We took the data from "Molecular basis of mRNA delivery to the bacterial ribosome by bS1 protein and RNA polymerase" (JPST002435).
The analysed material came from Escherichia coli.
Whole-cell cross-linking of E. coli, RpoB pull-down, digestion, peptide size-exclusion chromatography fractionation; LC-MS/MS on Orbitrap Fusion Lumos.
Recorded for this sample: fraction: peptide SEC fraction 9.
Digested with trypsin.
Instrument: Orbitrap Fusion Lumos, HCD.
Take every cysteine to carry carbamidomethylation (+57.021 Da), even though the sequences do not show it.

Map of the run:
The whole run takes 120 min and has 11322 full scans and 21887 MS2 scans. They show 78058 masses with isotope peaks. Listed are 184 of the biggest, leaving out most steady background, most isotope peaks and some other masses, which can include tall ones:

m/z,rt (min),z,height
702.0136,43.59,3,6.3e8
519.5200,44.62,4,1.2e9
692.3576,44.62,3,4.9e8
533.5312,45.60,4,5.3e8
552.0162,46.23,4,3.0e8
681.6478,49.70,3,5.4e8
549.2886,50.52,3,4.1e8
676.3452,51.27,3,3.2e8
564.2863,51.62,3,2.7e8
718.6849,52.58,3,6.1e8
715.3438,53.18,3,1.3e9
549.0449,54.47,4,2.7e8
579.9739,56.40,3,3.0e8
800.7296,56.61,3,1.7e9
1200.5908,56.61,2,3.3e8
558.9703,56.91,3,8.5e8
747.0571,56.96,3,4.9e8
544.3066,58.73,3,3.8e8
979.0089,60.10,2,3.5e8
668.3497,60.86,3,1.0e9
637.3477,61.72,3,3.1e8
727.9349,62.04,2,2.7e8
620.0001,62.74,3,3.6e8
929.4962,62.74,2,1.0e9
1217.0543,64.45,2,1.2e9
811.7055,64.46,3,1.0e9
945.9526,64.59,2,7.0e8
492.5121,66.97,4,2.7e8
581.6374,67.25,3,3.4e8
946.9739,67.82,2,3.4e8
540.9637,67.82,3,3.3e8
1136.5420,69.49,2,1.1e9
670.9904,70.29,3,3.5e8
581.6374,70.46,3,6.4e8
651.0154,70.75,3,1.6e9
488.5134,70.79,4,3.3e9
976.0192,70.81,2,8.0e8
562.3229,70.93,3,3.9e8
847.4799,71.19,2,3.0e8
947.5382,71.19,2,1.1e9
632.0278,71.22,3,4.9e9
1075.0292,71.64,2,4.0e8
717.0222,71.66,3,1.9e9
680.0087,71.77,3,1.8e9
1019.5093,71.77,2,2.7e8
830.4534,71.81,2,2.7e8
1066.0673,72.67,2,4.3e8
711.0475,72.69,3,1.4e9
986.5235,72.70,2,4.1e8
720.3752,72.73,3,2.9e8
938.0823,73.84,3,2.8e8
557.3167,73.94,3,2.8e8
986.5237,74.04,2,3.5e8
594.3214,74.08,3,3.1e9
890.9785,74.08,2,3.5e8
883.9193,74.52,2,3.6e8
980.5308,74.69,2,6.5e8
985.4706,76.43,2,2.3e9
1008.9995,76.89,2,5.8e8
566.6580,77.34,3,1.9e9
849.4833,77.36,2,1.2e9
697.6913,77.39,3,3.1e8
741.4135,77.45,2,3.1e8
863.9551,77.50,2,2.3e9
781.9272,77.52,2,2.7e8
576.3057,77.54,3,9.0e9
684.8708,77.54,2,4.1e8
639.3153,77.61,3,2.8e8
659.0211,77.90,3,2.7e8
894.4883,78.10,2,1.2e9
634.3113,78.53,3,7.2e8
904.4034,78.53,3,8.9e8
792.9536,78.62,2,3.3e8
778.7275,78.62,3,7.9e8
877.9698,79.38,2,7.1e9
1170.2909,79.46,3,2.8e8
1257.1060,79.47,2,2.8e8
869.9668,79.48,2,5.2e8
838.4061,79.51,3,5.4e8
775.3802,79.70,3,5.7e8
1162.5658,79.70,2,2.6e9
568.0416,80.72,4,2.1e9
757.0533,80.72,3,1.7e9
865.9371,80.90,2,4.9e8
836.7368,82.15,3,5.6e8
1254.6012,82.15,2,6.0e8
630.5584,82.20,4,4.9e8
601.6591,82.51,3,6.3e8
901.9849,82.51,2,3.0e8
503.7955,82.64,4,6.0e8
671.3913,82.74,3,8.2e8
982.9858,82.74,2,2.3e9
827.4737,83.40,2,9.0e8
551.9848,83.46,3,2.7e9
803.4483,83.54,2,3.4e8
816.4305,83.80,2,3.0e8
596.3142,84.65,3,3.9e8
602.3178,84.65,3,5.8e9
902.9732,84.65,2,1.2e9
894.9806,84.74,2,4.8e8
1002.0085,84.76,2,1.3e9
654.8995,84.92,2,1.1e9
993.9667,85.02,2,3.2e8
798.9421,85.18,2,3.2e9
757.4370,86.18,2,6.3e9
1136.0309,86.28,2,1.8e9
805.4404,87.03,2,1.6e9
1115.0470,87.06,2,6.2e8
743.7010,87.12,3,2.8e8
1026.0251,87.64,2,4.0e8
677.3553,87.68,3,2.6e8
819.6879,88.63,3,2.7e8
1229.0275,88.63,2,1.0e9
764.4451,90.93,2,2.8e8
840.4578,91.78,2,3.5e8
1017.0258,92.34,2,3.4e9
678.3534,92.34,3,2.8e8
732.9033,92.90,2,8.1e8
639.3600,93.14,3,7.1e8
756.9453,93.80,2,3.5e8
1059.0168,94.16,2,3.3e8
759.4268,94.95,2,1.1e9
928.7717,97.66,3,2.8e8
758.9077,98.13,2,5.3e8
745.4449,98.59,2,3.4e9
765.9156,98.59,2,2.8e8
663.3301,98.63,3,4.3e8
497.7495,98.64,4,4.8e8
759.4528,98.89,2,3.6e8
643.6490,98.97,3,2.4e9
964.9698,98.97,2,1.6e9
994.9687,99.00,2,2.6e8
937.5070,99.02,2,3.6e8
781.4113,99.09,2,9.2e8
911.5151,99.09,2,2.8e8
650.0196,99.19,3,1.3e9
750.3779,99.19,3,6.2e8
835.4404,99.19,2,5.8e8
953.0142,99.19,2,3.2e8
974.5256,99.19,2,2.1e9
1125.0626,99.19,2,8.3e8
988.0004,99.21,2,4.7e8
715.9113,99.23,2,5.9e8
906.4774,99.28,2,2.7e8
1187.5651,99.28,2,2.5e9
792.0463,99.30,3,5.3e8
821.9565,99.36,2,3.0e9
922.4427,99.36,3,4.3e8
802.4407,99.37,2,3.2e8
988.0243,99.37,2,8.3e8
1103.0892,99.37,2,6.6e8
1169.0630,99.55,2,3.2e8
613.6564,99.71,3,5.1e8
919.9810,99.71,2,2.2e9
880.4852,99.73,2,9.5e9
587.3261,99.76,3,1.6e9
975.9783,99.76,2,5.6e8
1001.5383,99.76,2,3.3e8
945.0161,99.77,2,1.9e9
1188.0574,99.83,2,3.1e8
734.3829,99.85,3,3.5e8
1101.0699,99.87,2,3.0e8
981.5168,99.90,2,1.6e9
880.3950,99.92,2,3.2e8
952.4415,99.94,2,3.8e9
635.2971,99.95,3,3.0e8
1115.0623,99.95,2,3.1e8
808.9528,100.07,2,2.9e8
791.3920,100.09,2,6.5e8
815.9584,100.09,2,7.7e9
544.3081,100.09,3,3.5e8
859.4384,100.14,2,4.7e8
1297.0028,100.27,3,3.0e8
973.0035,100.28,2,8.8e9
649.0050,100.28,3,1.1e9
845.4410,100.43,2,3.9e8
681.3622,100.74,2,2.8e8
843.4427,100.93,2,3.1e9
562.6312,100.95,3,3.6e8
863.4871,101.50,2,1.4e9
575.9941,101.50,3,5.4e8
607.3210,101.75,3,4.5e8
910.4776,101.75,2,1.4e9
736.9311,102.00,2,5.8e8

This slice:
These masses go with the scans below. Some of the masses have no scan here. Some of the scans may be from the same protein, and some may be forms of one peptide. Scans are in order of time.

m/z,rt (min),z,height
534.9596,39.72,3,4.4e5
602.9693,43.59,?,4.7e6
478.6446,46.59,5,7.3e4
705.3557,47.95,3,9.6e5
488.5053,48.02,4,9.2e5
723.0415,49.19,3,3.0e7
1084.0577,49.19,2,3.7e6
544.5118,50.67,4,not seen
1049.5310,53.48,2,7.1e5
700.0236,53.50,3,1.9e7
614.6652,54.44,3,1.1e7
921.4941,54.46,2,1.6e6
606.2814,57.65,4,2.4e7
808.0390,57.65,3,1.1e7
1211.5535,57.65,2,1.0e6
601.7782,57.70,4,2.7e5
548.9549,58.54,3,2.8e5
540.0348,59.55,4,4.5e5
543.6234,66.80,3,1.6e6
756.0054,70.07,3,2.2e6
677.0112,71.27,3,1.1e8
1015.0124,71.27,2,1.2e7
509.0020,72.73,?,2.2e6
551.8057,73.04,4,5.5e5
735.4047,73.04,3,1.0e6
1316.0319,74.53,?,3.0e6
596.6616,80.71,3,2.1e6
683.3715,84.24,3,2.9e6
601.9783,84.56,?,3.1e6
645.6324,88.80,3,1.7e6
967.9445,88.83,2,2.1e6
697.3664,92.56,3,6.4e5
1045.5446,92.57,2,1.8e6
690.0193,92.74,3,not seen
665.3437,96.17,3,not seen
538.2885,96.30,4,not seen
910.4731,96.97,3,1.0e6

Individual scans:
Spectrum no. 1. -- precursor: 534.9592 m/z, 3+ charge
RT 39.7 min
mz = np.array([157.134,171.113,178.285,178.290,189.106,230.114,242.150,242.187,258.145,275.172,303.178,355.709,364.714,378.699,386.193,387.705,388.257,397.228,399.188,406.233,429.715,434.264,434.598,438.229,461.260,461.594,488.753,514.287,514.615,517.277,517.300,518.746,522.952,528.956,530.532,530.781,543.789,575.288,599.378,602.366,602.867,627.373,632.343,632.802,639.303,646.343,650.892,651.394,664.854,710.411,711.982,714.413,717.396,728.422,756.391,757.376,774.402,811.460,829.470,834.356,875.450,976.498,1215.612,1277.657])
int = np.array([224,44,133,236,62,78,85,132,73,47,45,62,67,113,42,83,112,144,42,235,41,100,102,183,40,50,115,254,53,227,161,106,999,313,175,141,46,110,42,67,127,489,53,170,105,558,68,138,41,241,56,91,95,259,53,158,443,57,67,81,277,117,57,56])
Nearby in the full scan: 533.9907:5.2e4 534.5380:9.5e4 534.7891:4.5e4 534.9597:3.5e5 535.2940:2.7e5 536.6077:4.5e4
Best candidate: no peptide assigned

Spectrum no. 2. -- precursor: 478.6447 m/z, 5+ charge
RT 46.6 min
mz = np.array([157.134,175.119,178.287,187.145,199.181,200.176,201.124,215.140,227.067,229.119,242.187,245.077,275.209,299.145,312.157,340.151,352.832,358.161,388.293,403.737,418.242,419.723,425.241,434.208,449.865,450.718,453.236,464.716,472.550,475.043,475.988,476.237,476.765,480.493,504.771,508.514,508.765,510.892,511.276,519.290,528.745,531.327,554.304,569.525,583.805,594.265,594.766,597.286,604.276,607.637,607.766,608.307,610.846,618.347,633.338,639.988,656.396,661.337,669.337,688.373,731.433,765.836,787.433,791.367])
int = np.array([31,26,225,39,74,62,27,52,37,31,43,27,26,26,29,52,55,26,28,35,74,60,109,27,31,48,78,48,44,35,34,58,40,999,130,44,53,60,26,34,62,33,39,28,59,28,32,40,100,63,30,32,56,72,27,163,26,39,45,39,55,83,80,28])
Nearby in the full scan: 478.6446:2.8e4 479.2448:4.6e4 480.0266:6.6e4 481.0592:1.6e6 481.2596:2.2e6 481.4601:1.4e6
Best candidate: EDLIPMRPDHGHQMLDDLKK isolated at M+1 (highly likely, 90%)
From: Mannonate dehydratase (uxuA, P24215)
Ions assigned: 227.067 b2-H2O; 245.077 b2; 275.209 y2; 340.151 b3-H2O; 358.161 b3; 388.293 y3; 453.236 b4-H2O; 475.043 prec-NH3⁵⁺; 583.805 y10-H2O²⁺; 607.637 y15³⁺; 618.347 y5; 639.988 y16³⁺; 661.337 y11²⁺; 731.433 y6

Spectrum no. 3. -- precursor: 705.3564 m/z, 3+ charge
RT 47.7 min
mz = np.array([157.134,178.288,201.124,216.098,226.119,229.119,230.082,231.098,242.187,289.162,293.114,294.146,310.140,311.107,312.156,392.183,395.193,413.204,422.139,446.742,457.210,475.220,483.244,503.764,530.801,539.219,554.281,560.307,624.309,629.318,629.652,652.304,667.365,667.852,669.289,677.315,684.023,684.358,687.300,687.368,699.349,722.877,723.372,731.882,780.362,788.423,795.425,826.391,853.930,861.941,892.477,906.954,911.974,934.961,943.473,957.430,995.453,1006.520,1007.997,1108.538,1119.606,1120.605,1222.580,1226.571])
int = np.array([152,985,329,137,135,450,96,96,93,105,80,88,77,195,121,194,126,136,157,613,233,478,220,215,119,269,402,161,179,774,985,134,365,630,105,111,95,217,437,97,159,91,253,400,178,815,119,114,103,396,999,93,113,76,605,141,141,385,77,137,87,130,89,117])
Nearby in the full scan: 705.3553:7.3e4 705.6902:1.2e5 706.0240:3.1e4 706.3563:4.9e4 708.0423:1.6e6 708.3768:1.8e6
Best candidate: VEYM(+15.99)LQSQINPQLAGHGGR (almost certain, 99%)
From: Fe/S biogenesis protein NfuA (nfuA, P63022)
Ions assigned: 201.124 a2; 216.098 QS internal; 226.119 PQ internal; 229.119 b2; 289.162 y3; 293.114 EY internal; 311.107 YM(+15.99) internal; 392.183 b3; 446.742 y9²⁺; 475.220 b4-CH4SO; 483.244 y5; 503.764 y10²⁺; 539.219 b4; 554.281 y6; 560.307 y11²⁺; 624.309 a5; 629.318 y17³⁺; 629.652 y17³⁺ M+1; 652.304 b5; 667.365 y7; 667.852 y13²⁺; 684.023 prec-CH4SO³⁺; 684.358 prec-CH4SO³⁺ M+1; 699.349 prec-H2O³⁺; 722.877 y14-H2O²⁺; 723.372 y14-NH3²⁺; 731.882 y14²⁺; 780.362 b6; 788.423 y15²⁺; 795.425 y8; 861.941 y16²⁺; 892.477 y9; 934.961 y17-NH3²⁺; 943.473 y17²⁺; 995.453 b8; 1006.520 y10; 1007.997 y18²⁺; 1108.538 b9; 1119.606 y11; 1222.580 b10

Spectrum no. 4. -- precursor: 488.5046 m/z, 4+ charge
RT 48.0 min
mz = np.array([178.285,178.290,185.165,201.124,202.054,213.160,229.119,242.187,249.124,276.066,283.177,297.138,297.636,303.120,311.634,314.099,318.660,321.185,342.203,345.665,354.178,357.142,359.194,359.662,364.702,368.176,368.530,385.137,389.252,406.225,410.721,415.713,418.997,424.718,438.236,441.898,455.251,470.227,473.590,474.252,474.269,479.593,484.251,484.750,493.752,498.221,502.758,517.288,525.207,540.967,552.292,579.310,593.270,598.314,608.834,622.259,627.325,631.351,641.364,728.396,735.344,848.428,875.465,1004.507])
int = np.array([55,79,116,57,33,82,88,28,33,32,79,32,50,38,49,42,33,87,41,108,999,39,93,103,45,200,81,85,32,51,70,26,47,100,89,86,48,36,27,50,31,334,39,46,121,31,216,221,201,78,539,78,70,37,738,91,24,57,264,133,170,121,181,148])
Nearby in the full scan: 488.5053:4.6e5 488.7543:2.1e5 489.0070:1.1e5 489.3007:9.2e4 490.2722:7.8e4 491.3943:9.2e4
Best candidate: ASDHNPLLVEFSPGKPDK (almost certain, 99%)
From: UPF0294 protein YafD (yafD, P0A8U4)
Ions assigned: 185.165 LV-CO internal; 201.124 VE-CO internal; 213.160 LV internal; 229.119 VE internal; 283.177 PGK internal; 303.120 b6-NH3²⁺; 311.634 b6²⁺; 321.185 y6²⁺; 342.203 LVE internal; 359.194 y3; 359.662 b7-NH3²⁺; 364.702 y7²⁺; 368.176 b7²⁺; 368.530 y10³⁺; 406.225 y11³⁺; 415.713 b8-H2O²⁺; 424.718 b8²⁺; 438.236 y8²⁺; 474.252 b9²⁺; 484.251 prec-NH3⁴⁺; 493.752 y9-H2O²⁺; 502.758 y9²⁺; 525.207 b5; 552.292 y10²⁺; 598.314 y16³⁺; 608.834 y11²⁺; 622.259 b6; 627.325 y17³⁺; 641.364 y6; 728.396 y7; 735.344 b7; 848.428 b8; 875.465 y8; 1004.507 y9

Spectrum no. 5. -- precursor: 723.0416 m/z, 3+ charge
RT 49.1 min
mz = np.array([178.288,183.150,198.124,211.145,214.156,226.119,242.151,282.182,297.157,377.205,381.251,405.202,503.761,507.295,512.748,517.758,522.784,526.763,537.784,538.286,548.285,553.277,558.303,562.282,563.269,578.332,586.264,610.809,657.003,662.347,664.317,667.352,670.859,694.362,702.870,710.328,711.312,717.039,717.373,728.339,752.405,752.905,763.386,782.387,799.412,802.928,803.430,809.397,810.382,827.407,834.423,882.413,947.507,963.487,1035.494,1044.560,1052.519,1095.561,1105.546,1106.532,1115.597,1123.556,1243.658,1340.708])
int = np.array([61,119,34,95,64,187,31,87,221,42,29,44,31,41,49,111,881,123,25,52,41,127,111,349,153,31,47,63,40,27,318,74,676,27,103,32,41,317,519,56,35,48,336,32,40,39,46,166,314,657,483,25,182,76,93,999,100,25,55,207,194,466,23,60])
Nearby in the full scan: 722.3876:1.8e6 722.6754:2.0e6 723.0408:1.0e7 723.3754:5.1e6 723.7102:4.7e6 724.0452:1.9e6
Best candidate: QIYEHGVPQAPLAVTGETEK (almost certain, 99%)
From: DNA gyrase subunit B (gyrB, P0AES7)
Ions assigned: 183.150 PL-CO internal; 198.124 PQ-CO internal; 211.145 PL internal; 214.156 a2; 226.119 PQ internal; 242.151 b2; 282.182 APL internal; 297.157 PQA internal; 377.205 y3; 381.251 PLAV internal; 405.202 b7-H2O²⁺; 507.295 PQAPL internal; 517.758 b9-H2O²⁺; 522.784 y10²⁺; 526.763 b9²⁺; 553.277 b10-H2O²⁺; 558.303 y11²⁺; 562.282 b10²⁺; 563.269 y5; 578.332 PQAPLA internal; 610.809 b11²⁺; 662.347 y13-NH3²⁺; 664.317 y6; 667.352 b12²⁺; 670.859 y13²⁺; 694.362 b13-NH3²⁺; 702.870 b13²⁺; 710.328 b6-H2O; 711.312 b6-NH3; 717.039 prec-H2O³⁺; 717.373 prec-NH3³⁺; 728.339 b6; 752.405 b14²⁺; 752.905 b14²⁺ M+1; 763.386 y7; 799.412 a7; 802.928 b15²⁺; 803.430 b15²⁺ M+1; 809.397 b7-H2O; 810.382 b7-NH3; 827.407 b7; 834.423 y8; 947.507 y9; 963.487 y18²⁺; 1035.494 b9-NH3; 1044.560 y10; 1052.519 b9; 1095.561 a10; 1105.546 b10-H2O; 1106.532 b10-NH3; 1115.597 y11; 1123.556 b10; 1243.658 y12; 1340.708 y13

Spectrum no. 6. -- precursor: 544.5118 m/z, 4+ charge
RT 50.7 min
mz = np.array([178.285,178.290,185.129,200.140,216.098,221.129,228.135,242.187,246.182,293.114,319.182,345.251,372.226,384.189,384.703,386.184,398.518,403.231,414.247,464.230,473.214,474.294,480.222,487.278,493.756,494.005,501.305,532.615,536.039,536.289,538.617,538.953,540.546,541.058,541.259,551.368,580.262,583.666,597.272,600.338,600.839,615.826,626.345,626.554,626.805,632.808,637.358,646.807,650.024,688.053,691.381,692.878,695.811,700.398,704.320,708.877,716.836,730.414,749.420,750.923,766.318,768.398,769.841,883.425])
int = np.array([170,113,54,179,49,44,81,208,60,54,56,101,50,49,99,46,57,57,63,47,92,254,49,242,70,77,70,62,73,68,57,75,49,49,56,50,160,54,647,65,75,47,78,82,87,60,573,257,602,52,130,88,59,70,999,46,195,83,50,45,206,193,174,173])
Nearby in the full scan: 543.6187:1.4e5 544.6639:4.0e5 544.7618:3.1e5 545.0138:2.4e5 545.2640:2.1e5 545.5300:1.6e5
Best candidate: TFHEAAHLNGDVDMYEVVK (highly likely, 90%)
From: Mannonate dehydratase (uxuA, P24215)
Ions assigned: 200.140 LN-CO internal; 221.129 a2; 228.135 LN internal; 246.182 y2; 293.114 YE internal; 319.182 y5²⁺; 345.251 y3; 384.703 y6²⁺; 386.184 b3; 398.518 b11³⁺; 474.294 y4; 597.272 b11²⁺; 637.358 y5; 646.807 b12²⁺; 695.811 b13-NH3²⁺; 704.320 b13²⁺; 768.398 y6; 769.841 b14²⁺; 883.425 y7

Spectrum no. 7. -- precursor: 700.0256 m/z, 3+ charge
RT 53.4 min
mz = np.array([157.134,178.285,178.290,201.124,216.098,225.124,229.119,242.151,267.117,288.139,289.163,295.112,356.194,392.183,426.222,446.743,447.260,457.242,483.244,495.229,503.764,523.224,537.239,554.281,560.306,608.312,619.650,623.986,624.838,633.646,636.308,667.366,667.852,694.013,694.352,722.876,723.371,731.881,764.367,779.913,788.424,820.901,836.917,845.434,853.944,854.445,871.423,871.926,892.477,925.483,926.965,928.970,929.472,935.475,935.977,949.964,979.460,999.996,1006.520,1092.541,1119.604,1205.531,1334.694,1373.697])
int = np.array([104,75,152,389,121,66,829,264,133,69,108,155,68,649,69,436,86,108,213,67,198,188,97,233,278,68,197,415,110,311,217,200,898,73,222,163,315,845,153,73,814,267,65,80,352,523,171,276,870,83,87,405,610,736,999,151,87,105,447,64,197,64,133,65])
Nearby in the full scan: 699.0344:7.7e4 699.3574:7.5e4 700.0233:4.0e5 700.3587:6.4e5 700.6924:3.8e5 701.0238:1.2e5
Compared with scan 3, this peptide measures about 15.99 Da lighter. Shared peaks include scan 3's y9²⁺, y10, y10²⁺, y11, y11²⁺, y13²⁺, y14²⁺ and y15²⁺. Moved by the same mass: that scan's b4 to 523.224, b5 to 636.308, b6 to 764.367, b8 to 979.460, b9 to 1092.541.
Best candidate: VEYMLQSQINPQLAGHGGR (almost certain, 99%)
From: Fe/S biogenesis protein NfuA (nfuA, P63022)
Ions assigned: 201.124 a2; 216.098 QS internal; 229.119 b2; 242.151 LQ internal; 267.117 YM-CO internal; 289.163 y3; 295.112 YM internal; 356.194 QIN internal; 392.183 b3; 426.222 y4; 446.743 y9²⁺; 457.242 LQSQ internal; 483.244 y5; 495.229 a4; 503.764 y10²⁺; 523.224 b4; 537.239 EYML internal; 554.281 y6; 560.306 y11²⁺; 608.312 a5; 623.986 y17³⁺; 636.308 b5; 667.366 y7; 667.852 y13²⁺; 694.013 prec-H2O³⁺; 694.352 prec-NH3³⁺; 722.876 y14-H2O²⁺; 723.371 y14-NH3²⁺; 731.881 y14²⁺; 764.367 b6; 779.913 y15-NH3²⁺; 788.424 y15²⁺; 845.434 y16-NH3²⁺; 853.944 y16²⁺; 854.445 y16²⁺ M+1; 892.477 y9; 926.965 y17-NH3²⁺; 935.475 y17²⁺; 935.977 y17²⁺ M+1; 979.460 b8; 999.996 y18²⁺; 1006.520 y10; 1092.541 b9; 1119.604 y11; 1334.694 y13

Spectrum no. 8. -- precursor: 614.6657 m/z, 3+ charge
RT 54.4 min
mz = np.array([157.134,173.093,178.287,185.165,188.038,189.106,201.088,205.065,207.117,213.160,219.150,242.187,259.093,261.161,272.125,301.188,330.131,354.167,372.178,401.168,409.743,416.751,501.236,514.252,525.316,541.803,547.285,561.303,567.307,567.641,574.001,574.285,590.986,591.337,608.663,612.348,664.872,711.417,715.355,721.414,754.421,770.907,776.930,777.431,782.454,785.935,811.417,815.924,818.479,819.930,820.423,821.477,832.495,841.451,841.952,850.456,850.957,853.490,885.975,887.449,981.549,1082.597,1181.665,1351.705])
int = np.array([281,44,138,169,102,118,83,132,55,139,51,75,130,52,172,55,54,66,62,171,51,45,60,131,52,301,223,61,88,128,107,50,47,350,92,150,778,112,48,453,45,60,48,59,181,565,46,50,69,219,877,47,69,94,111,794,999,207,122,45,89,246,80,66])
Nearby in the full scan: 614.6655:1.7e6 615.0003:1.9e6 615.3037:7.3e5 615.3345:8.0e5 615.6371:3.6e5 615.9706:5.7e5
Best candidate: AAEELFVTQAAVSHQIK (almost certain, 99%)
From: Glycine cleavage system transcriptional activator (gcvA, P0A9F8)
Ions assigned: 173.093 AE-CO internal; 201.088 AE internal; 242.187 y2-H2O; 259.093 EE internal; 261.161 LF internal; 272.125 b3; 330.131 AEE internal; 354.167 EEL-H2O internal; 372.178 EEL internal; 401.168 b4; 514.252 b5; 525.316 y4; 541.803 y10²⁺; 567.307 y15³⁺; 567.641 y15³⁺ M+1; 590.986 y16³⁺; 591.337 y11²⁺; 608.663 prec-H2O³⁺; 612.348 y5; 664.872 y12²⁺; 711.417 y6; 721.414 y13²⁺; 776.930 y14-H2O²⁺; 777.431 y14-H2O²⁺ M+1; 782.454 y7; 785.935 y14²⁺; 841.451 y15-H2O²⁺; 841.952 y15-H2O²⁺ M+1; 850.456 y15²⁺; 850.957 y15²⁺ M+1; 853.490 y8; 885.975 y16²⁺; 981.549 y9; 1082.597 y10; 1181.665 y11

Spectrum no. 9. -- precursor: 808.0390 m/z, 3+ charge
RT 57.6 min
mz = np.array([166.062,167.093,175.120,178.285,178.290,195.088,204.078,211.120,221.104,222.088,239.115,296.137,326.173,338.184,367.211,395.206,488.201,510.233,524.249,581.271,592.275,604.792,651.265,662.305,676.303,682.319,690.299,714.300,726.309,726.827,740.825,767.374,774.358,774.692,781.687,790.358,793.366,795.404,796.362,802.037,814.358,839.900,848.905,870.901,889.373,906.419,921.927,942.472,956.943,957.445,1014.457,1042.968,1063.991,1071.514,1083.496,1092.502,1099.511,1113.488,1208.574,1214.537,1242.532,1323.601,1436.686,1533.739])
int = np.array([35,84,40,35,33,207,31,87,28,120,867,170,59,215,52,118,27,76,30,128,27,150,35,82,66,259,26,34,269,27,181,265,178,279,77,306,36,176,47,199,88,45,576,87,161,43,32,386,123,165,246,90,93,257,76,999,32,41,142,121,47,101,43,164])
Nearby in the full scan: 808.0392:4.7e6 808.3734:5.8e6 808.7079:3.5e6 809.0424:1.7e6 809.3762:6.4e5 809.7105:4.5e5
Best candidate: THGVDTDYPLDHEFITGGEYR (almost certain, 99%)
From: DNA gyrase subunit B (gyrB, P0AES7)
Ions assigned: 167.093 HG-CO internal; 175.120 y1; 195.088 HG internal; 211.120 a2; 221.104 b2-H2O; 239.115 b2; 296.137 b3; 326.173 PLD internal; 338.184 y2; 367.211 a4; 395.206 b4; 510.233 b5; 524.249 y4; 581.271 y5; 592.275 PLDHE internal; 604.792 y10²⁺; 662.305 y11²⁺; 676.303 b12²⁺; 682.319 y6; 726.309 b7; 740.825 b13²⁺; 767.374 y13²⁺; 774.358 y20³⁺; 774.692 y20³⁺ M+1; 795.404 y7; 802.037 prec-H2O³⁺; 814.358 b14²⁺; 839.900 y14-H2O²⁺; 848.905 y14²⁺; 870.901 b15²⁺; 889.373 b8; 906.419 y15²⁺; 942.472 y8; 956.943 y16²⁺; 957.445 y16²⁺ M+1; 1014.457 y17²⁺; 1042.968 b19²⁺; 1063.991 y18²⁺; 1071.514 y9; 1083.496 y19-H2O²⁺; 1092.502 y19²⁺; 1099.511 b10; 1208.574 y10; 1214.537 b11; 1323.601 y11; 1436.686 y12; 1533.739 y13

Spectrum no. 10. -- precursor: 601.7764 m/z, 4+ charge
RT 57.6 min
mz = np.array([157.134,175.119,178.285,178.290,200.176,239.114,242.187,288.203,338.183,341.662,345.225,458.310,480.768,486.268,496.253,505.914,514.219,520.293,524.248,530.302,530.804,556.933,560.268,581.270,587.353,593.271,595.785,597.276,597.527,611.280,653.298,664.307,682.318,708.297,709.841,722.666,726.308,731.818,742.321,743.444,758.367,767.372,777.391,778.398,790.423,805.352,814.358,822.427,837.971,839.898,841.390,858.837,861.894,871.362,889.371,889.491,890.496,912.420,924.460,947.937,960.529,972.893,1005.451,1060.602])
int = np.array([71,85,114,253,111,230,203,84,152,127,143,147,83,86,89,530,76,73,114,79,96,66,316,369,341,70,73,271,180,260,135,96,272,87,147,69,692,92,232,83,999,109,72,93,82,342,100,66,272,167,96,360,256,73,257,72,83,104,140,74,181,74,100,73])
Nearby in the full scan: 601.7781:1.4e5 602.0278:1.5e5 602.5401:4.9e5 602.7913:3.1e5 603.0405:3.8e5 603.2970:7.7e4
Best candidate: not identified

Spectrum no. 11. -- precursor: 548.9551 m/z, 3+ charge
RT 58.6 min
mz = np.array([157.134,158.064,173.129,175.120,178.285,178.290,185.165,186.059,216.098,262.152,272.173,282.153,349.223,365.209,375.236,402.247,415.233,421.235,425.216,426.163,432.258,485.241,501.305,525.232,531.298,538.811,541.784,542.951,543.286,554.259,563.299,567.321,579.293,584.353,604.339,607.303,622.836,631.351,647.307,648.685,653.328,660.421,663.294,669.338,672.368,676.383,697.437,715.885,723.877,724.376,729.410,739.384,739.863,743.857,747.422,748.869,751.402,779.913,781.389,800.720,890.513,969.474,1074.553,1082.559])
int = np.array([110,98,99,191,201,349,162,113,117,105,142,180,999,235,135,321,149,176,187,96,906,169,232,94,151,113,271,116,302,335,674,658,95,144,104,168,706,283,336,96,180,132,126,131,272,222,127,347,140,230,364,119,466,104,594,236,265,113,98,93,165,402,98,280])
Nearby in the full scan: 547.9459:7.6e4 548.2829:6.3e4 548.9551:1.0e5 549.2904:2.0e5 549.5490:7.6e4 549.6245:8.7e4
Best candidate: VLM(+15.99)HLETELMGTVR (highly likely, 90%)
From: Protein YhgF (yhgF, P46837)
Ions assigned: 175.120 y1; 185.165 a2; 282.153 y5²⁺; 375.236 y3; 415.233 y4-NH3; 432.258 y4; 485.241 b8²⁺; 541.784 b9²⁺; 542.951 prec-H2O³⁺; 563.299 y5; 607.303 b10²⁺; 676.383 y6; 739.384 b6; 969.474 b8; 1082.559 b9

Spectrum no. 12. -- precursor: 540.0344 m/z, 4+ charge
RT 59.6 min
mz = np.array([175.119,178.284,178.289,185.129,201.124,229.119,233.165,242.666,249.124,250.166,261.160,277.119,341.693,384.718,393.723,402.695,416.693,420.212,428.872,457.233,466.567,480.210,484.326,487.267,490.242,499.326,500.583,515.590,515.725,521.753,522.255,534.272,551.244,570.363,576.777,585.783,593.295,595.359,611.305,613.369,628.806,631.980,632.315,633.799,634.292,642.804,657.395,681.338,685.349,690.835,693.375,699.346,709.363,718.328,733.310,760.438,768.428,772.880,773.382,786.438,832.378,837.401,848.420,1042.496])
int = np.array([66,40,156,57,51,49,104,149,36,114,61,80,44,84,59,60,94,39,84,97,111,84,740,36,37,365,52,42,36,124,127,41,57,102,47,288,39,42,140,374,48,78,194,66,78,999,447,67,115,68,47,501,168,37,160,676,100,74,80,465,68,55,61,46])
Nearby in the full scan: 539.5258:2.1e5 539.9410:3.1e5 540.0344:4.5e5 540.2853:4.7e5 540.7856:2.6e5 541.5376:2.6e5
Best candidate: KFDVHTNAEQNLFEPIVR (highly likely, 90%)
From: DNA gyrase subunit B (gyrB, P0AES7)
Ions assigned: 175.119 y1; 233.165 LF-CO internal; 242.666 y4²⁺; 249.124 FE-CO internal; 261.160 LF internal; 277.119 FE internal; 428.872 b11³⁺; 457.233 b8²⁺; 466.567 b12³⁺; 484.326 y4; 515.590 b13³⁺; 521.753 b9²⁺; 522.255 b9²⁺ M+1; 576.777 b10-H2O²⁺; 585.783 b10²⁺; 595.359 y5-H2O; 613.369 y5; 633.799 b11-H2O²⁺; 634.292 b11-NH3²⁺; 642.804 b11²⁺; 690.835 b12-NH3²⁺; 699.346 b12²⁺; 760.438 y6; 772.880 b13²⁺; 773.382 b13²⁺ M+1; 837.401 b14²⁺; 1042.496 b9

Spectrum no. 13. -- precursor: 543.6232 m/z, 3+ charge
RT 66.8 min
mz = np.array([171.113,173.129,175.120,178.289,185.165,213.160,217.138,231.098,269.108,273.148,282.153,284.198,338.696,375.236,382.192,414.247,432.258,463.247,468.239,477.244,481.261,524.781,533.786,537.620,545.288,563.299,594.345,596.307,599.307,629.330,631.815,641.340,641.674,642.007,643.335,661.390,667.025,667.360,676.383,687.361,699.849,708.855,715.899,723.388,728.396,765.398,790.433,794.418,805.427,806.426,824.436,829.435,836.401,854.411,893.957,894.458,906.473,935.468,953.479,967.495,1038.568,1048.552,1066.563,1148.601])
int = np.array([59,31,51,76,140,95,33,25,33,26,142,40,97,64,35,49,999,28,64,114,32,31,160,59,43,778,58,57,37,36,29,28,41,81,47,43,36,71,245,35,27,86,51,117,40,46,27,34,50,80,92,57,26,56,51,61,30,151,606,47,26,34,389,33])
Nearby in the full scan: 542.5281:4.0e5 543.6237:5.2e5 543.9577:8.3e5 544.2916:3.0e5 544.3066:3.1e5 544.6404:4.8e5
Relative to scan 11, the neutral mass is about 16.00 Da lighter. Shared peaks include that scan's y1, y3, y4, y5, y5²⁺ and y6. Shifted by that mass, divided by the ion's charge: scan 11's b6 to 723.388, b8 to 953.479, b8²⁺ to 477.244, b9 to 1066.563, b9²⁺ to 533.786.
Best candidate: VLMHLETELMGTVR (almost certain, 99%)
From: Protein YhgF (yhgF, P46837)
Ions assigned: 175.120 y1; 185.165 a2; 213.160 b2; 231.098 ET internal; 269.108 MH internal; 273.148 y5-H2O²⁺; 282.153 y5²⁺; 338.696 y6²⁺; 375.236 y3; 382.192 LMH internal; 414.247 y4-H2O; 432.258 y4; 463.247 b4-H2O; 468.239 b8-H2O²⁺; 477.244 b8²⁺; 481.261 b4; 524.781 b9-H2O²⁺; 533.786 b9²⁺; 537.620 prec-H2O³⁺; 545.288 y5-H2O; 563.299 y5; 594.345 b5; 599.307 b10²⁺; 643.335 y11²⁺; 676.383 y6; 699.849 y12-H2O²⁺; 708.855 y12²⁺; 723.388 b6; 765.398 y13²⁺; 805.427 y7; 806.426 b7-H2O; 824.436 b7; 906.473 y8; 935.468 b8-H2O; 953.479 b8; 1038.568 a9; 1048.552 b9-H2O; 1066.563 b9; 1148.601 y10

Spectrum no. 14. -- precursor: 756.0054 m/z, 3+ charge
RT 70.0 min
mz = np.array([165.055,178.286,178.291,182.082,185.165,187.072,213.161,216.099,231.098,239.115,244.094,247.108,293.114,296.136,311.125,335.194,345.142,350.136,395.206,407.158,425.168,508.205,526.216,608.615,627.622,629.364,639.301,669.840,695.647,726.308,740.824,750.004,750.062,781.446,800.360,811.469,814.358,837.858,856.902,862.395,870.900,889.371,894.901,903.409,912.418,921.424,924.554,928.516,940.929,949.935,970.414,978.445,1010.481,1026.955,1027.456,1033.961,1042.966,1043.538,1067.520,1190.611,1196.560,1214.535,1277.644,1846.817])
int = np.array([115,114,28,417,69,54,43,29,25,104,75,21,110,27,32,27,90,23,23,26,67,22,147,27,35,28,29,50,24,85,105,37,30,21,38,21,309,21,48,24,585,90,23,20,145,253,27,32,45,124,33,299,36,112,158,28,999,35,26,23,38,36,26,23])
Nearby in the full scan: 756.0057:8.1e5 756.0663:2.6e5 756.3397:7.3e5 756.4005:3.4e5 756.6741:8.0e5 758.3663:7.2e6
Relative to scan 9, this peptide measures about 156.10 Da lighter. Shared peaks include scan 9's b4, b7, b8, b11, b13²⁺, b14²⁺, b15²⁺ and b19²⁺. Moved by the same mass: that scan's y2 to 182.082 (y1 here), y5 to 425.168 (y4 here), y6 to 526.216 (y5 here), y7 to 639.301 (y6 here).
Best candidate: THGVDTDYPLDHEFITGGEY (almost certain, 99%)
From: DNA gyrase subunit B (gyrB, P0AES7)
Ions assigned: 182.082 y1; 187.072 GE internal; 216.099 TGG internal; 239.115 b2; 244.094 GGE internal; 293.114 y2-H2O; 296.136 b3; 311.125 y2; 345.142 TGGE internal; 350.136 y3-H2O; 395.206 b4; 407.158 y4-H2O; 425.168 y4; 508.205 y5-H2O; 526.216 y5; 639.301 y6; 726.308 b7; 740.824 b13²⁺; 750.004 prec-H2O³⁺; 814.358 b14²⁺; 870.900 b15²⁺; 889.371 b8; 912.418 b16-H2O²⁺; 921.424 b16²⁺; 940.929 b17-H2O²⁺; 949.935 b17²⁺; 978.445 b18²⁺; 1033.961 b19-H2O²⁺; 1042.966 b19²⁺; 1214.535 b11

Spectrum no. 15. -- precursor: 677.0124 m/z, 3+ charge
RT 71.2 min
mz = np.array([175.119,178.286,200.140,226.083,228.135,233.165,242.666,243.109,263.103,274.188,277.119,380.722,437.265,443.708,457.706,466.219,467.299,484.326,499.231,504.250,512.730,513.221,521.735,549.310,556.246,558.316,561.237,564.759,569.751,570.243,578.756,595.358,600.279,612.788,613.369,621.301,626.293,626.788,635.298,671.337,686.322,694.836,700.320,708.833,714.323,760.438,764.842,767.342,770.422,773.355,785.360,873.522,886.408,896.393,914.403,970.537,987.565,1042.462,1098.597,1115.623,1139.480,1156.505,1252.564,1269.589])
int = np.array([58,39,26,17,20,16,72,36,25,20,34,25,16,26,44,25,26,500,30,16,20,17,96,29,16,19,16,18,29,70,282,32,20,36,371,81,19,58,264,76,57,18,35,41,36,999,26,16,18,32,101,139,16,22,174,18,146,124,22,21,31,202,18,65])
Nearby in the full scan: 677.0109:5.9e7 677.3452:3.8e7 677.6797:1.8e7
Relative to scan 12, the neutral mass is about 128.09 Da lighter. Recurring here: that scan's y1, y4, y4²⁺, y5 and y6. Shifted by that mass, divided by the ion's charge: scan 12's b9 to 914.403 (b8 here), b9²⁺ to 457.706 (b8²⁺ here), b10²⁺ to 521.735 (b9²⁺ here), b11²⁺ to 578.756 (b10²⁺ here), b12²⁺ to 635.298 (b11²⁺ here).
Best candidate: FDVHTNAEQNLFEPIVR (almost certain, 99%)
From: DNA gyrase subunit B (gyrB, P0AES7)
Ions assigned: 175.119 y1; 200.140 NL-CO internal; 228.135 NL internal; 242.666 y4²⁺; 243.109 QN internal; 263.103 b2; 274.188 y2; 277.119 FE internal; 380.722 y6²⁺; 437.265 y7²⁺; 457.706 b8²⁺; 467.299 y4-NH3; 484.326 y4; 499.231 b4; 504.250 NLFE internal; 512.730 b9-H2O²⁺; 513.221 b9-NH3²⁺; 521.735 b9²⁺; 549.310 y9-H2O²⁺; 558.316 y9²⁺; 569.751 b10-H2O²⁺; 570.243 b10-NH3²⁺; 578.756 b10²⁺; 595.358 y5-H2O; 600.279 b5; 613.369 y5; 626.293 b11-H2O²⁺; 626.788 b11-NH3²⁺; 635.298 b11²⁺; 671.337 prec-NH3³⁺; 700.320 b12-NH3²⁺; 708.833 b12²⁺; 714.323 b6; 760.438 y6; 764.842 b13-NH3²⁺; 767.342 b7-H2O; 773.355 b13²⁺; 785.360 b7; 873.522 y7; 886.408 a8; 896.393 b8-H2O; 914.403 b8; 970.537 y8-NH3; 987.565 y8; 1042.462 b9; 1098.597 y9-NH3; 1115.623 y9; 1139.480 b10-NH3; 1156.505 b10; 1252.564 b11-NH3; 1269.589 b11

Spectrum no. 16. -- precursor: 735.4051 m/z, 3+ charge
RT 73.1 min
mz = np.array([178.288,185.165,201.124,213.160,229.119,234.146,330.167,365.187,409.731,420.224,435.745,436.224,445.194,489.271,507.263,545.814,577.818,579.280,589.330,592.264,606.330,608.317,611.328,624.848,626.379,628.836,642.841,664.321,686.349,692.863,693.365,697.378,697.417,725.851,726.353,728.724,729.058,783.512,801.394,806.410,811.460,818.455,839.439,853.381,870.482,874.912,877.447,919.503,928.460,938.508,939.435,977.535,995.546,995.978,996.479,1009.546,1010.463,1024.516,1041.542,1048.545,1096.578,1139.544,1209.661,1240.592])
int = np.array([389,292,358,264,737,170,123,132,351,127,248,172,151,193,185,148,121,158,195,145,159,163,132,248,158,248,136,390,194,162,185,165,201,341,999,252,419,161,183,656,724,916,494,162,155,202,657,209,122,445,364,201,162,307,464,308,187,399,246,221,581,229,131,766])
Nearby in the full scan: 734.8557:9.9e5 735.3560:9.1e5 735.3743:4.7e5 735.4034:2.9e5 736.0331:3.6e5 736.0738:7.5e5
Best candidate: RWLAVANPSLSAVLDEHLGR (almost certain, 99%)
From: Glycogen phosphorylase (glgP, P0AC86)
Ions assigned: 420.224 y7²⁺; 489.271 b9-H2O²⁺; 545.814 b10-H2O²⁺; 589.330 b11-H2O²⁺; 611.328 y5; 624.848 b12-H2O²⁺; 626.379 b5; 697.378 y13²⁺; 697.417 b6; 726.353 y6; 811.460 b7; 839.439 y7; 938.508 y8; 977.535 b9-H2O; 995.546 b9; 1009.546 y9; 1096.578 y10; 1209.661 y11

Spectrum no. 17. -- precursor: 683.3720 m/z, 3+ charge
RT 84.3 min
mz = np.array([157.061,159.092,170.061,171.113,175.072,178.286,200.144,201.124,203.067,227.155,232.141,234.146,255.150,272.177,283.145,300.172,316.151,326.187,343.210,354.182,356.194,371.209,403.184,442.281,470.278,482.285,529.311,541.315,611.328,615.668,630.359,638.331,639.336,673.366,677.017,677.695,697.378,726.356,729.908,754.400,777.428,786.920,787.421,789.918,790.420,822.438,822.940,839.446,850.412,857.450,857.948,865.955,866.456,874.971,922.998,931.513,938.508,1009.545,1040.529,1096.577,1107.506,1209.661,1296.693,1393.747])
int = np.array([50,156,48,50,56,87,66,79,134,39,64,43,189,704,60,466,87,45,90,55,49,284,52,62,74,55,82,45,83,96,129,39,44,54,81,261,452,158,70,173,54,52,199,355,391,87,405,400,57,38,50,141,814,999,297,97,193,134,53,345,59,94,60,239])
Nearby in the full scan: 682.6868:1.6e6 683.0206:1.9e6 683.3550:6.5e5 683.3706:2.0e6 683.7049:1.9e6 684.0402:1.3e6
Against scan 16, this peptide measures about 156.10 Da lighter. Shared peaks include that scan's y5, y6, y8, y9, y10 and y13²⁺. Shifted by that mass: that scan's b5 to 470.278 (b4 here), b6 to 541.315 (b5 here), b9 to 839.446 (b8 here).
Best candidate: WLAVANPSLSAVLDEHLGR (almost certain, 99%)
From: Glycogen phosphorylase (glgP, P0AC86)
Ions assigned: 159.092 imm(W); 171.113 AV internal; 201.124 SL internal; 232.141 y2; 272.177 a2; 300.172 b2; 343.210 a3; 356.194 AVAN internal; 371.209 b3; 442.281 a4; 470.278 b4; 482.285 y4; 541.315 b5; 611.328 y5; 638.331 b6-NH3; 677.695 prec-NH3³⁺; 697.378 y13²⁺; 726.356 y6; 754.400 y14²⁺; 789.918 y15²⁺; 790.420 y15²⁺ M+1; 839.446 b8; 866.456 y17-NH3²⁺; 874.971 y17²⁺; 922.998 y18-NH3²⁺; 931.513 y18²⁺; 938.508 y8; 1009.545 y9; 1096.577 y10; 1209.661 b12; 1296.693 y12; 1393.747 y13

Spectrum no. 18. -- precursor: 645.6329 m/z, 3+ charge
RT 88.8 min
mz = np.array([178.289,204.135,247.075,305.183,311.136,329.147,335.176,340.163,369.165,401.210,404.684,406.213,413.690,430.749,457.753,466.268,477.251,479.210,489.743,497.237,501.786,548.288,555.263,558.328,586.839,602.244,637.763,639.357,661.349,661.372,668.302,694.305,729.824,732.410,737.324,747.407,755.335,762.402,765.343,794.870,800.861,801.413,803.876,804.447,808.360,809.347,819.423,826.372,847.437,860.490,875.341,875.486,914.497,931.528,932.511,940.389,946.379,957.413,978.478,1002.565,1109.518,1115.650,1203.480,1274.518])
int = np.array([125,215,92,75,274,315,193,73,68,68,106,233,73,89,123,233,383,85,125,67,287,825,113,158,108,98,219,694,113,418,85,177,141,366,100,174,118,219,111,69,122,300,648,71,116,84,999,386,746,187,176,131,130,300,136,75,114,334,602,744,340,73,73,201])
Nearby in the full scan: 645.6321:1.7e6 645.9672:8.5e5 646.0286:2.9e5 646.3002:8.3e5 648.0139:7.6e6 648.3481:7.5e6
Best candidate: EAQPAGNSAMMDALAAAMGK (almost certain, 99%)
From: Protein YhgF (yhgF, P46837)
Ions assigned: 204.135 y2; 247.075 MD internal; 311.136 b3-H2O; 329.147 b3; 335.176 y3; 340.163 PAGN internal; 406.213 y4; 477.251 y5; 489.743 y10²⁺; 497.237 b5; 548.288 y6; 555.263 y11²⁺; 661.372 y7; 668.302 b7; 732.410 y8; 737.324 b8-H2O; 755.335 b8; 794.870 y17-H2O²⁺; 803.876 y17²⁺; 808.360 b9-H2O; 809.347 b9-NH3; 826.372 b9; 847.437 y9; 940.389 b10-NH3; 957.413 b10; 978.478 y10; 1109.518 y11; 1203.480 b12; 1274.518 b13

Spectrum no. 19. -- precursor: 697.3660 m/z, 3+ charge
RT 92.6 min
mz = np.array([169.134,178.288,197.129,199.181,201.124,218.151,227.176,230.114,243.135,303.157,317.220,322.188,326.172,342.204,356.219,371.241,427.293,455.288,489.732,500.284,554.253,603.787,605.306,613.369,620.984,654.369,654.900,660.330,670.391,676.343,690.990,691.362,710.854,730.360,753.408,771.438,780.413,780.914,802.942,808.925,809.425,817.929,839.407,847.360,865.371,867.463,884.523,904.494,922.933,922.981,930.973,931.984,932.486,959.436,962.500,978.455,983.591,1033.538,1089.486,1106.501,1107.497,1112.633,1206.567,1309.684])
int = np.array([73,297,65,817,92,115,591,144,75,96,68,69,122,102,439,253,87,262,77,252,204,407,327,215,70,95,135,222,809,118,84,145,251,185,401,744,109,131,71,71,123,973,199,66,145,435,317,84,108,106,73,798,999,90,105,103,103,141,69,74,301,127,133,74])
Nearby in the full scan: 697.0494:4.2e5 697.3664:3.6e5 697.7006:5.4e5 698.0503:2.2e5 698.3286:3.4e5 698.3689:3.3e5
Best candidate: TQTYNADAIEVLTGLEPVR (almost certain, 99%)
From: DNA topoisomerase 4 subunit B (parE, P20083)
Ions assigned: 230.114 b2; 326.172 EPV internal; 342.204 IEV internal; 371.241 y3; 455.288 IEVL internal; 500.284 y4; 613.369 y5; 670.391 y6; 691.362 prec-H2O³⁺; 771.438 y7; 847.360 b8-H2O; 865.371 b8; 884.523 y8; 978.455 b9; 983.591 y9; 1089.486 b10-H2O; 1107.497 b10; 1112.633 y10; 1206.567 b11
Probable co-eluting peptide: ISQSVDDVDFFYAPADFR [z=3] - 201.124 b2; 322.188 y2; 605.306 y5; 676.343 y6; 839.407 y7; 959.436 b9; 1106.501 b10

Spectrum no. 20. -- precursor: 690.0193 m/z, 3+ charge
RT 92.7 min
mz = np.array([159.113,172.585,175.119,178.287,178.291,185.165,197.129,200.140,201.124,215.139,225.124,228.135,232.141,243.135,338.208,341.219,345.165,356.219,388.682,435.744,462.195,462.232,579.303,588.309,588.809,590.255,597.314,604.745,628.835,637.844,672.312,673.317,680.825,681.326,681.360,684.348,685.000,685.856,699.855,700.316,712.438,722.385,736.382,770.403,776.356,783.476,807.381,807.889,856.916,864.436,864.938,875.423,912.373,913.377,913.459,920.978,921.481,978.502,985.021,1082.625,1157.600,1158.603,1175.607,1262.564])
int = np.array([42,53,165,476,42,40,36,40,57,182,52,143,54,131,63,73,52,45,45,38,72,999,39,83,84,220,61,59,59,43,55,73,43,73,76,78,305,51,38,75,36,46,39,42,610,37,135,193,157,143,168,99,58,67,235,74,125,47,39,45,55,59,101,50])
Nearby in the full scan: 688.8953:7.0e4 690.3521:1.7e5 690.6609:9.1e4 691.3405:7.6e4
Best candidate: EIIVTIHADNSVSVQDDGR (almost certain, 99%)
From: DNA gyrase subunit B (gyrB, P0AES7)
Ions assigned: 175.119 y1; 200.140 VQ-CO internal; 201.124 VT internal; 215.139 a2; 225.124 b2-H2O; 228.135 VQ internal; 232.141 y2; 243.135 b2; 338.208 b3-H2O; 345.165 y6²⁺; 356.219 b3; 388.682 y7²⁺; 462.195 y4; 588.309 b11-H2O²⁺; 588.809 b11-H2O²⁺ M+1; 590.255 y5; 597.314 b11²⁺; 637.844 b12-H2O²⁺; 681.360 b13-H2O²⁺; 684.348 prec-NH3³⁺; 700.316 y13²⁺; 776.356 y7; 807.381 y15²⁺; 807.889 y15²⁺ M+1; 856.916 y16²⁺; 875.423 y8; 913.459 y17²⁺; 1175.607 b11-H2O; 1262.564 y12

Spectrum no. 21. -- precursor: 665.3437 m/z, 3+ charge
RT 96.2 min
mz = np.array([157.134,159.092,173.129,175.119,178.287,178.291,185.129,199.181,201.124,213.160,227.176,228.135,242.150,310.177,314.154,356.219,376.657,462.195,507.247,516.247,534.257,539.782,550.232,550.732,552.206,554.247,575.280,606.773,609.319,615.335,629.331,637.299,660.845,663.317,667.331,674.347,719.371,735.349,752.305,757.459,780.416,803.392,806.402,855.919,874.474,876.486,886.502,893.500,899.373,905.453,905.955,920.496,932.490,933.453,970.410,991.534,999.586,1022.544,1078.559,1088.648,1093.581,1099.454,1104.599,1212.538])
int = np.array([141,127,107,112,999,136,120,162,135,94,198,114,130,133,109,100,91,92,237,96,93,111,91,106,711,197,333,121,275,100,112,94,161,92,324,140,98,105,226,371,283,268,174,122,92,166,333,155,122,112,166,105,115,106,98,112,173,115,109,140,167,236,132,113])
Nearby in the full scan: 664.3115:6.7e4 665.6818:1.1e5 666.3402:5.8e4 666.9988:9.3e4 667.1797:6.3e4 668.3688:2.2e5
Best candidate: VDVILHADQSLEVIDDGR (highly likely, 90%)
From: DNA topoisomerase 4 subunit B (parE, P20083)
Ions assigned: 175.119 y1; 462.195 y4; 539.782 b10²⁺; 575.280 y5; 660.845 b12²⁺; 674.347 y6; 803.392 y7; 1078.559 b10

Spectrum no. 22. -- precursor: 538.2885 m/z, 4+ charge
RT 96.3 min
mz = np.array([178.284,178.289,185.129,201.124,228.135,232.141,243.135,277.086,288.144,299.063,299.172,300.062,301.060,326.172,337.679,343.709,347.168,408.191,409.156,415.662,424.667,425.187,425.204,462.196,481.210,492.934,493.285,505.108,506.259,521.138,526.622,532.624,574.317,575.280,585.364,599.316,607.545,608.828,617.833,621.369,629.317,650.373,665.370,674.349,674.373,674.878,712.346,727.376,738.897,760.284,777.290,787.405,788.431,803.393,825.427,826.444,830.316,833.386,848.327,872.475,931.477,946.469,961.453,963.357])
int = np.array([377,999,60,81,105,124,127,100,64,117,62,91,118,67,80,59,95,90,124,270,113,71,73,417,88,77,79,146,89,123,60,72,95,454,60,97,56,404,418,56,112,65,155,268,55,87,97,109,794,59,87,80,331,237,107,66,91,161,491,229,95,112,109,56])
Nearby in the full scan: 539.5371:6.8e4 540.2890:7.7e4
Relative to scan 21, the neutral mass is about 156.12 Da heavier. The peaks in common include scan 21's y4, y5, y6 and y7. Shifted by that mass, divided by the ion's charge: that scan's b10²⁺ to 617.833 (b11²⁺ here), b12²⁺ to 738.897 (b13²⁺ here).
Best candidate: RVDVILHADQSLEVIDDGR (highly likely, 90%)
From: DNA topoisomerase 4 subunit B (parE, P20083)
Ions assigned: 232.141 y2; 288.144 y5²⁺; 337.679 y6²⁺; 347.168 y3; 462.196 y4; 492.934 b13³⁺; 574.317 b10²⁺; 575.280 y5; 608.828 b11-H2O²⁺; 617.833 b11²⁺; 665.370 b12-H2O²⁺; 674.349 y6; 674.373 b12²⁺; 674.878 b12²⁺ M+1; 738.897 b13²⁺; 788.431 b14²⁺; 803.393 y7

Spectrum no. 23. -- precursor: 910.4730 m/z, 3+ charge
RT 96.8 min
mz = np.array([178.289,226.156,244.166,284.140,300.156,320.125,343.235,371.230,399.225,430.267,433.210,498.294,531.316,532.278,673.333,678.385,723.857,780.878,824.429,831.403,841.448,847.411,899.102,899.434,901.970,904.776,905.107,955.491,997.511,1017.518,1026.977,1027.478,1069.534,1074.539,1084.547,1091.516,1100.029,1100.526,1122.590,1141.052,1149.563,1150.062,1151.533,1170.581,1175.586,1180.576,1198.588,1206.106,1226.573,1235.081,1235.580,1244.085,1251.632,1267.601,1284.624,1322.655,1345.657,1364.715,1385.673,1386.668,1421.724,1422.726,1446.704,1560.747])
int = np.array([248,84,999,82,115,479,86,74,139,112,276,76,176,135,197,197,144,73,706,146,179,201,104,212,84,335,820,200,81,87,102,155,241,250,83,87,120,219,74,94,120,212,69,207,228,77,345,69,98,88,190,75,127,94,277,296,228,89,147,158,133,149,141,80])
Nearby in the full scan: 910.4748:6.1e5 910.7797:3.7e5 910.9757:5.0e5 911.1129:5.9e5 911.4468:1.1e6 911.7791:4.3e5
Best candidate: no confident match

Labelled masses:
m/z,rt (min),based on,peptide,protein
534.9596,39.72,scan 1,not assigned,-
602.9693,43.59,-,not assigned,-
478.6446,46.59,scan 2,EDLIPMRPDHGHQMLDDLKK isolated at M+1,uxuA
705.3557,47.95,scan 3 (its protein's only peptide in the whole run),VEYM(+15.99)LQSQINPQLAGHGGR,nfuA (rests on one peptide)
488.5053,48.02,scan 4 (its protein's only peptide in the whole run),ASDHNPLLVEFSPGKPDK,yafD (rests on one peptide)
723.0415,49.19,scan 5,QIYEHGVPQAPLAVTGETEK,gyrB
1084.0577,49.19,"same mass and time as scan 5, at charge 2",QIYEHGVPQAPLAVTGETEK,gyrB
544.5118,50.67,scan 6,TFHEAAHLNGDVDMYEVVK,uxuA
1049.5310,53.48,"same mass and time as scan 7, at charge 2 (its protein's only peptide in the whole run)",VEYMLQSQINPQLAGHGGR,nfuA (rests on one peptide)
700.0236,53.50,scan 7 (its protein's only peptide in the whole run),VEYMLQSQINPQLAGHGGR,nfuA (rests on one peptide)
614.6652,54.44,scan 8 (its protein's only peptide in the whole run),AAEELFVTQAAVSHQIK,gcvA (rests on one peptide)
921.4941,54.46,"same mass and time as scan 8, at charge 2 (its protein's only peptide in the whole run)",AAEELFVTQAAVSHQIK,gcvA (rests on one peptide)
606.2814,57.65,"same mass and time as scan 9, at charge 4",THGVDTDYPLDHEFITGGEYR,gyrB
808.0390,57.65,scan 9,THGVDTDYPLDHEFITGGEYR,gyrB
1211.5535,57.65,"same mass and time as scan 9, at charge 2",THGVDTDYPLDHEFITGGEYR,gyrB
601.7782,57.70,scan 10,not assigned,-
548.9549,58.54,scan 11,VLM(+15.99)HLETELMGTVR,yhgF
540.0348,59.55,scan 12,KFDVHTNAEQNLFEPIVR,gyrB
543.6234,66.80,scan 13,VLMHLETELMGTVR,yhgF
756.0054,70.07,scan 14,THGVDTDYPLDHEFITGGEY,gyrB
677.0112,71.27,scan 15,FDVHTNAEQNLFEPIVR,gyrB
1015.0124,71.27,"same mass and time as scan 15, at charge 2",FDVHTNAEQNLFEPIVR,gyrB
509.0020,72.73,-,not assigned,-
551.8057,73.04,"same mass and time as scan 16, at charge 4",RWLAVANPSLSAVLDEHLGR,glgP
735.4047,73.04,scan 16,RWLAVANPSLSAVLDEHLGR,glgP
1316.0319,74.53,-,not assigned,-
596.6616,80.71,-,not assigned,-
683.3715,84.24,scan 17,WLAVANPSLSAVLDEHLGR,glgP
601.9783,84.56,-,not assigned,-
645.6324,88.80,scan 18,EAQPAGNSAMMDALAAAMGK,yhgF
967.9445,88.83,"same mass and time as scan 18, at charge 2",EAQPAGNSAMMDALAAAMGK,yhgF
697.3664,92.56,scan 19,TQTYNADAIEVLTGLEPVR,parE
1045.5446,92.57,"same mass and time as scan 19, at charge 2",TQTYNADAIEVLTGLEPVR,parE
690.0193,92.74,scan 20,EIIVTIHADNSVSVQDDGR,gyrB
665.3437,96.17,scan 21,VDVILHADQSLEVIDDGR,parE
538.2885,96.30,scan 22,RVDVILHADQSLEVIDDGR,parE
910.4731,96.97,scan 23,not assigned,-

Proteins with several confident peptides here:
- Scans 2 and 6: 2 peptides of Mannonate dehydratase (uxuA, P24215). These scans cover residues 310-328 and 343-362 of its 394 residues.
- Scans 5, 9, 12, 14, 15 and 20: 6 peptides of DNA gyrase subunit B (gyrB, P0AES7). These scans cover residues 58-76, 143-162, 648-665 and 668-688 of its 804 residues.
- Scans 11, 13 and 18: 2 peptides of Protein YhgF (yhgF, P46837). These scans cover residues 287-300 and 752-771 of its 773 residues.
- Scans 16 and 17: 2 peptides of Glycogen phosphorylase (glgP, P0AC86). These scans cover residues 472-491 of its 815 residues.
- Scans 19, 21 and 22: 3 peptides of DNA topoisomerase 4 subunit B (parE, P20083). These scans cover residues 2-20 and 54-72 of its 630 residues.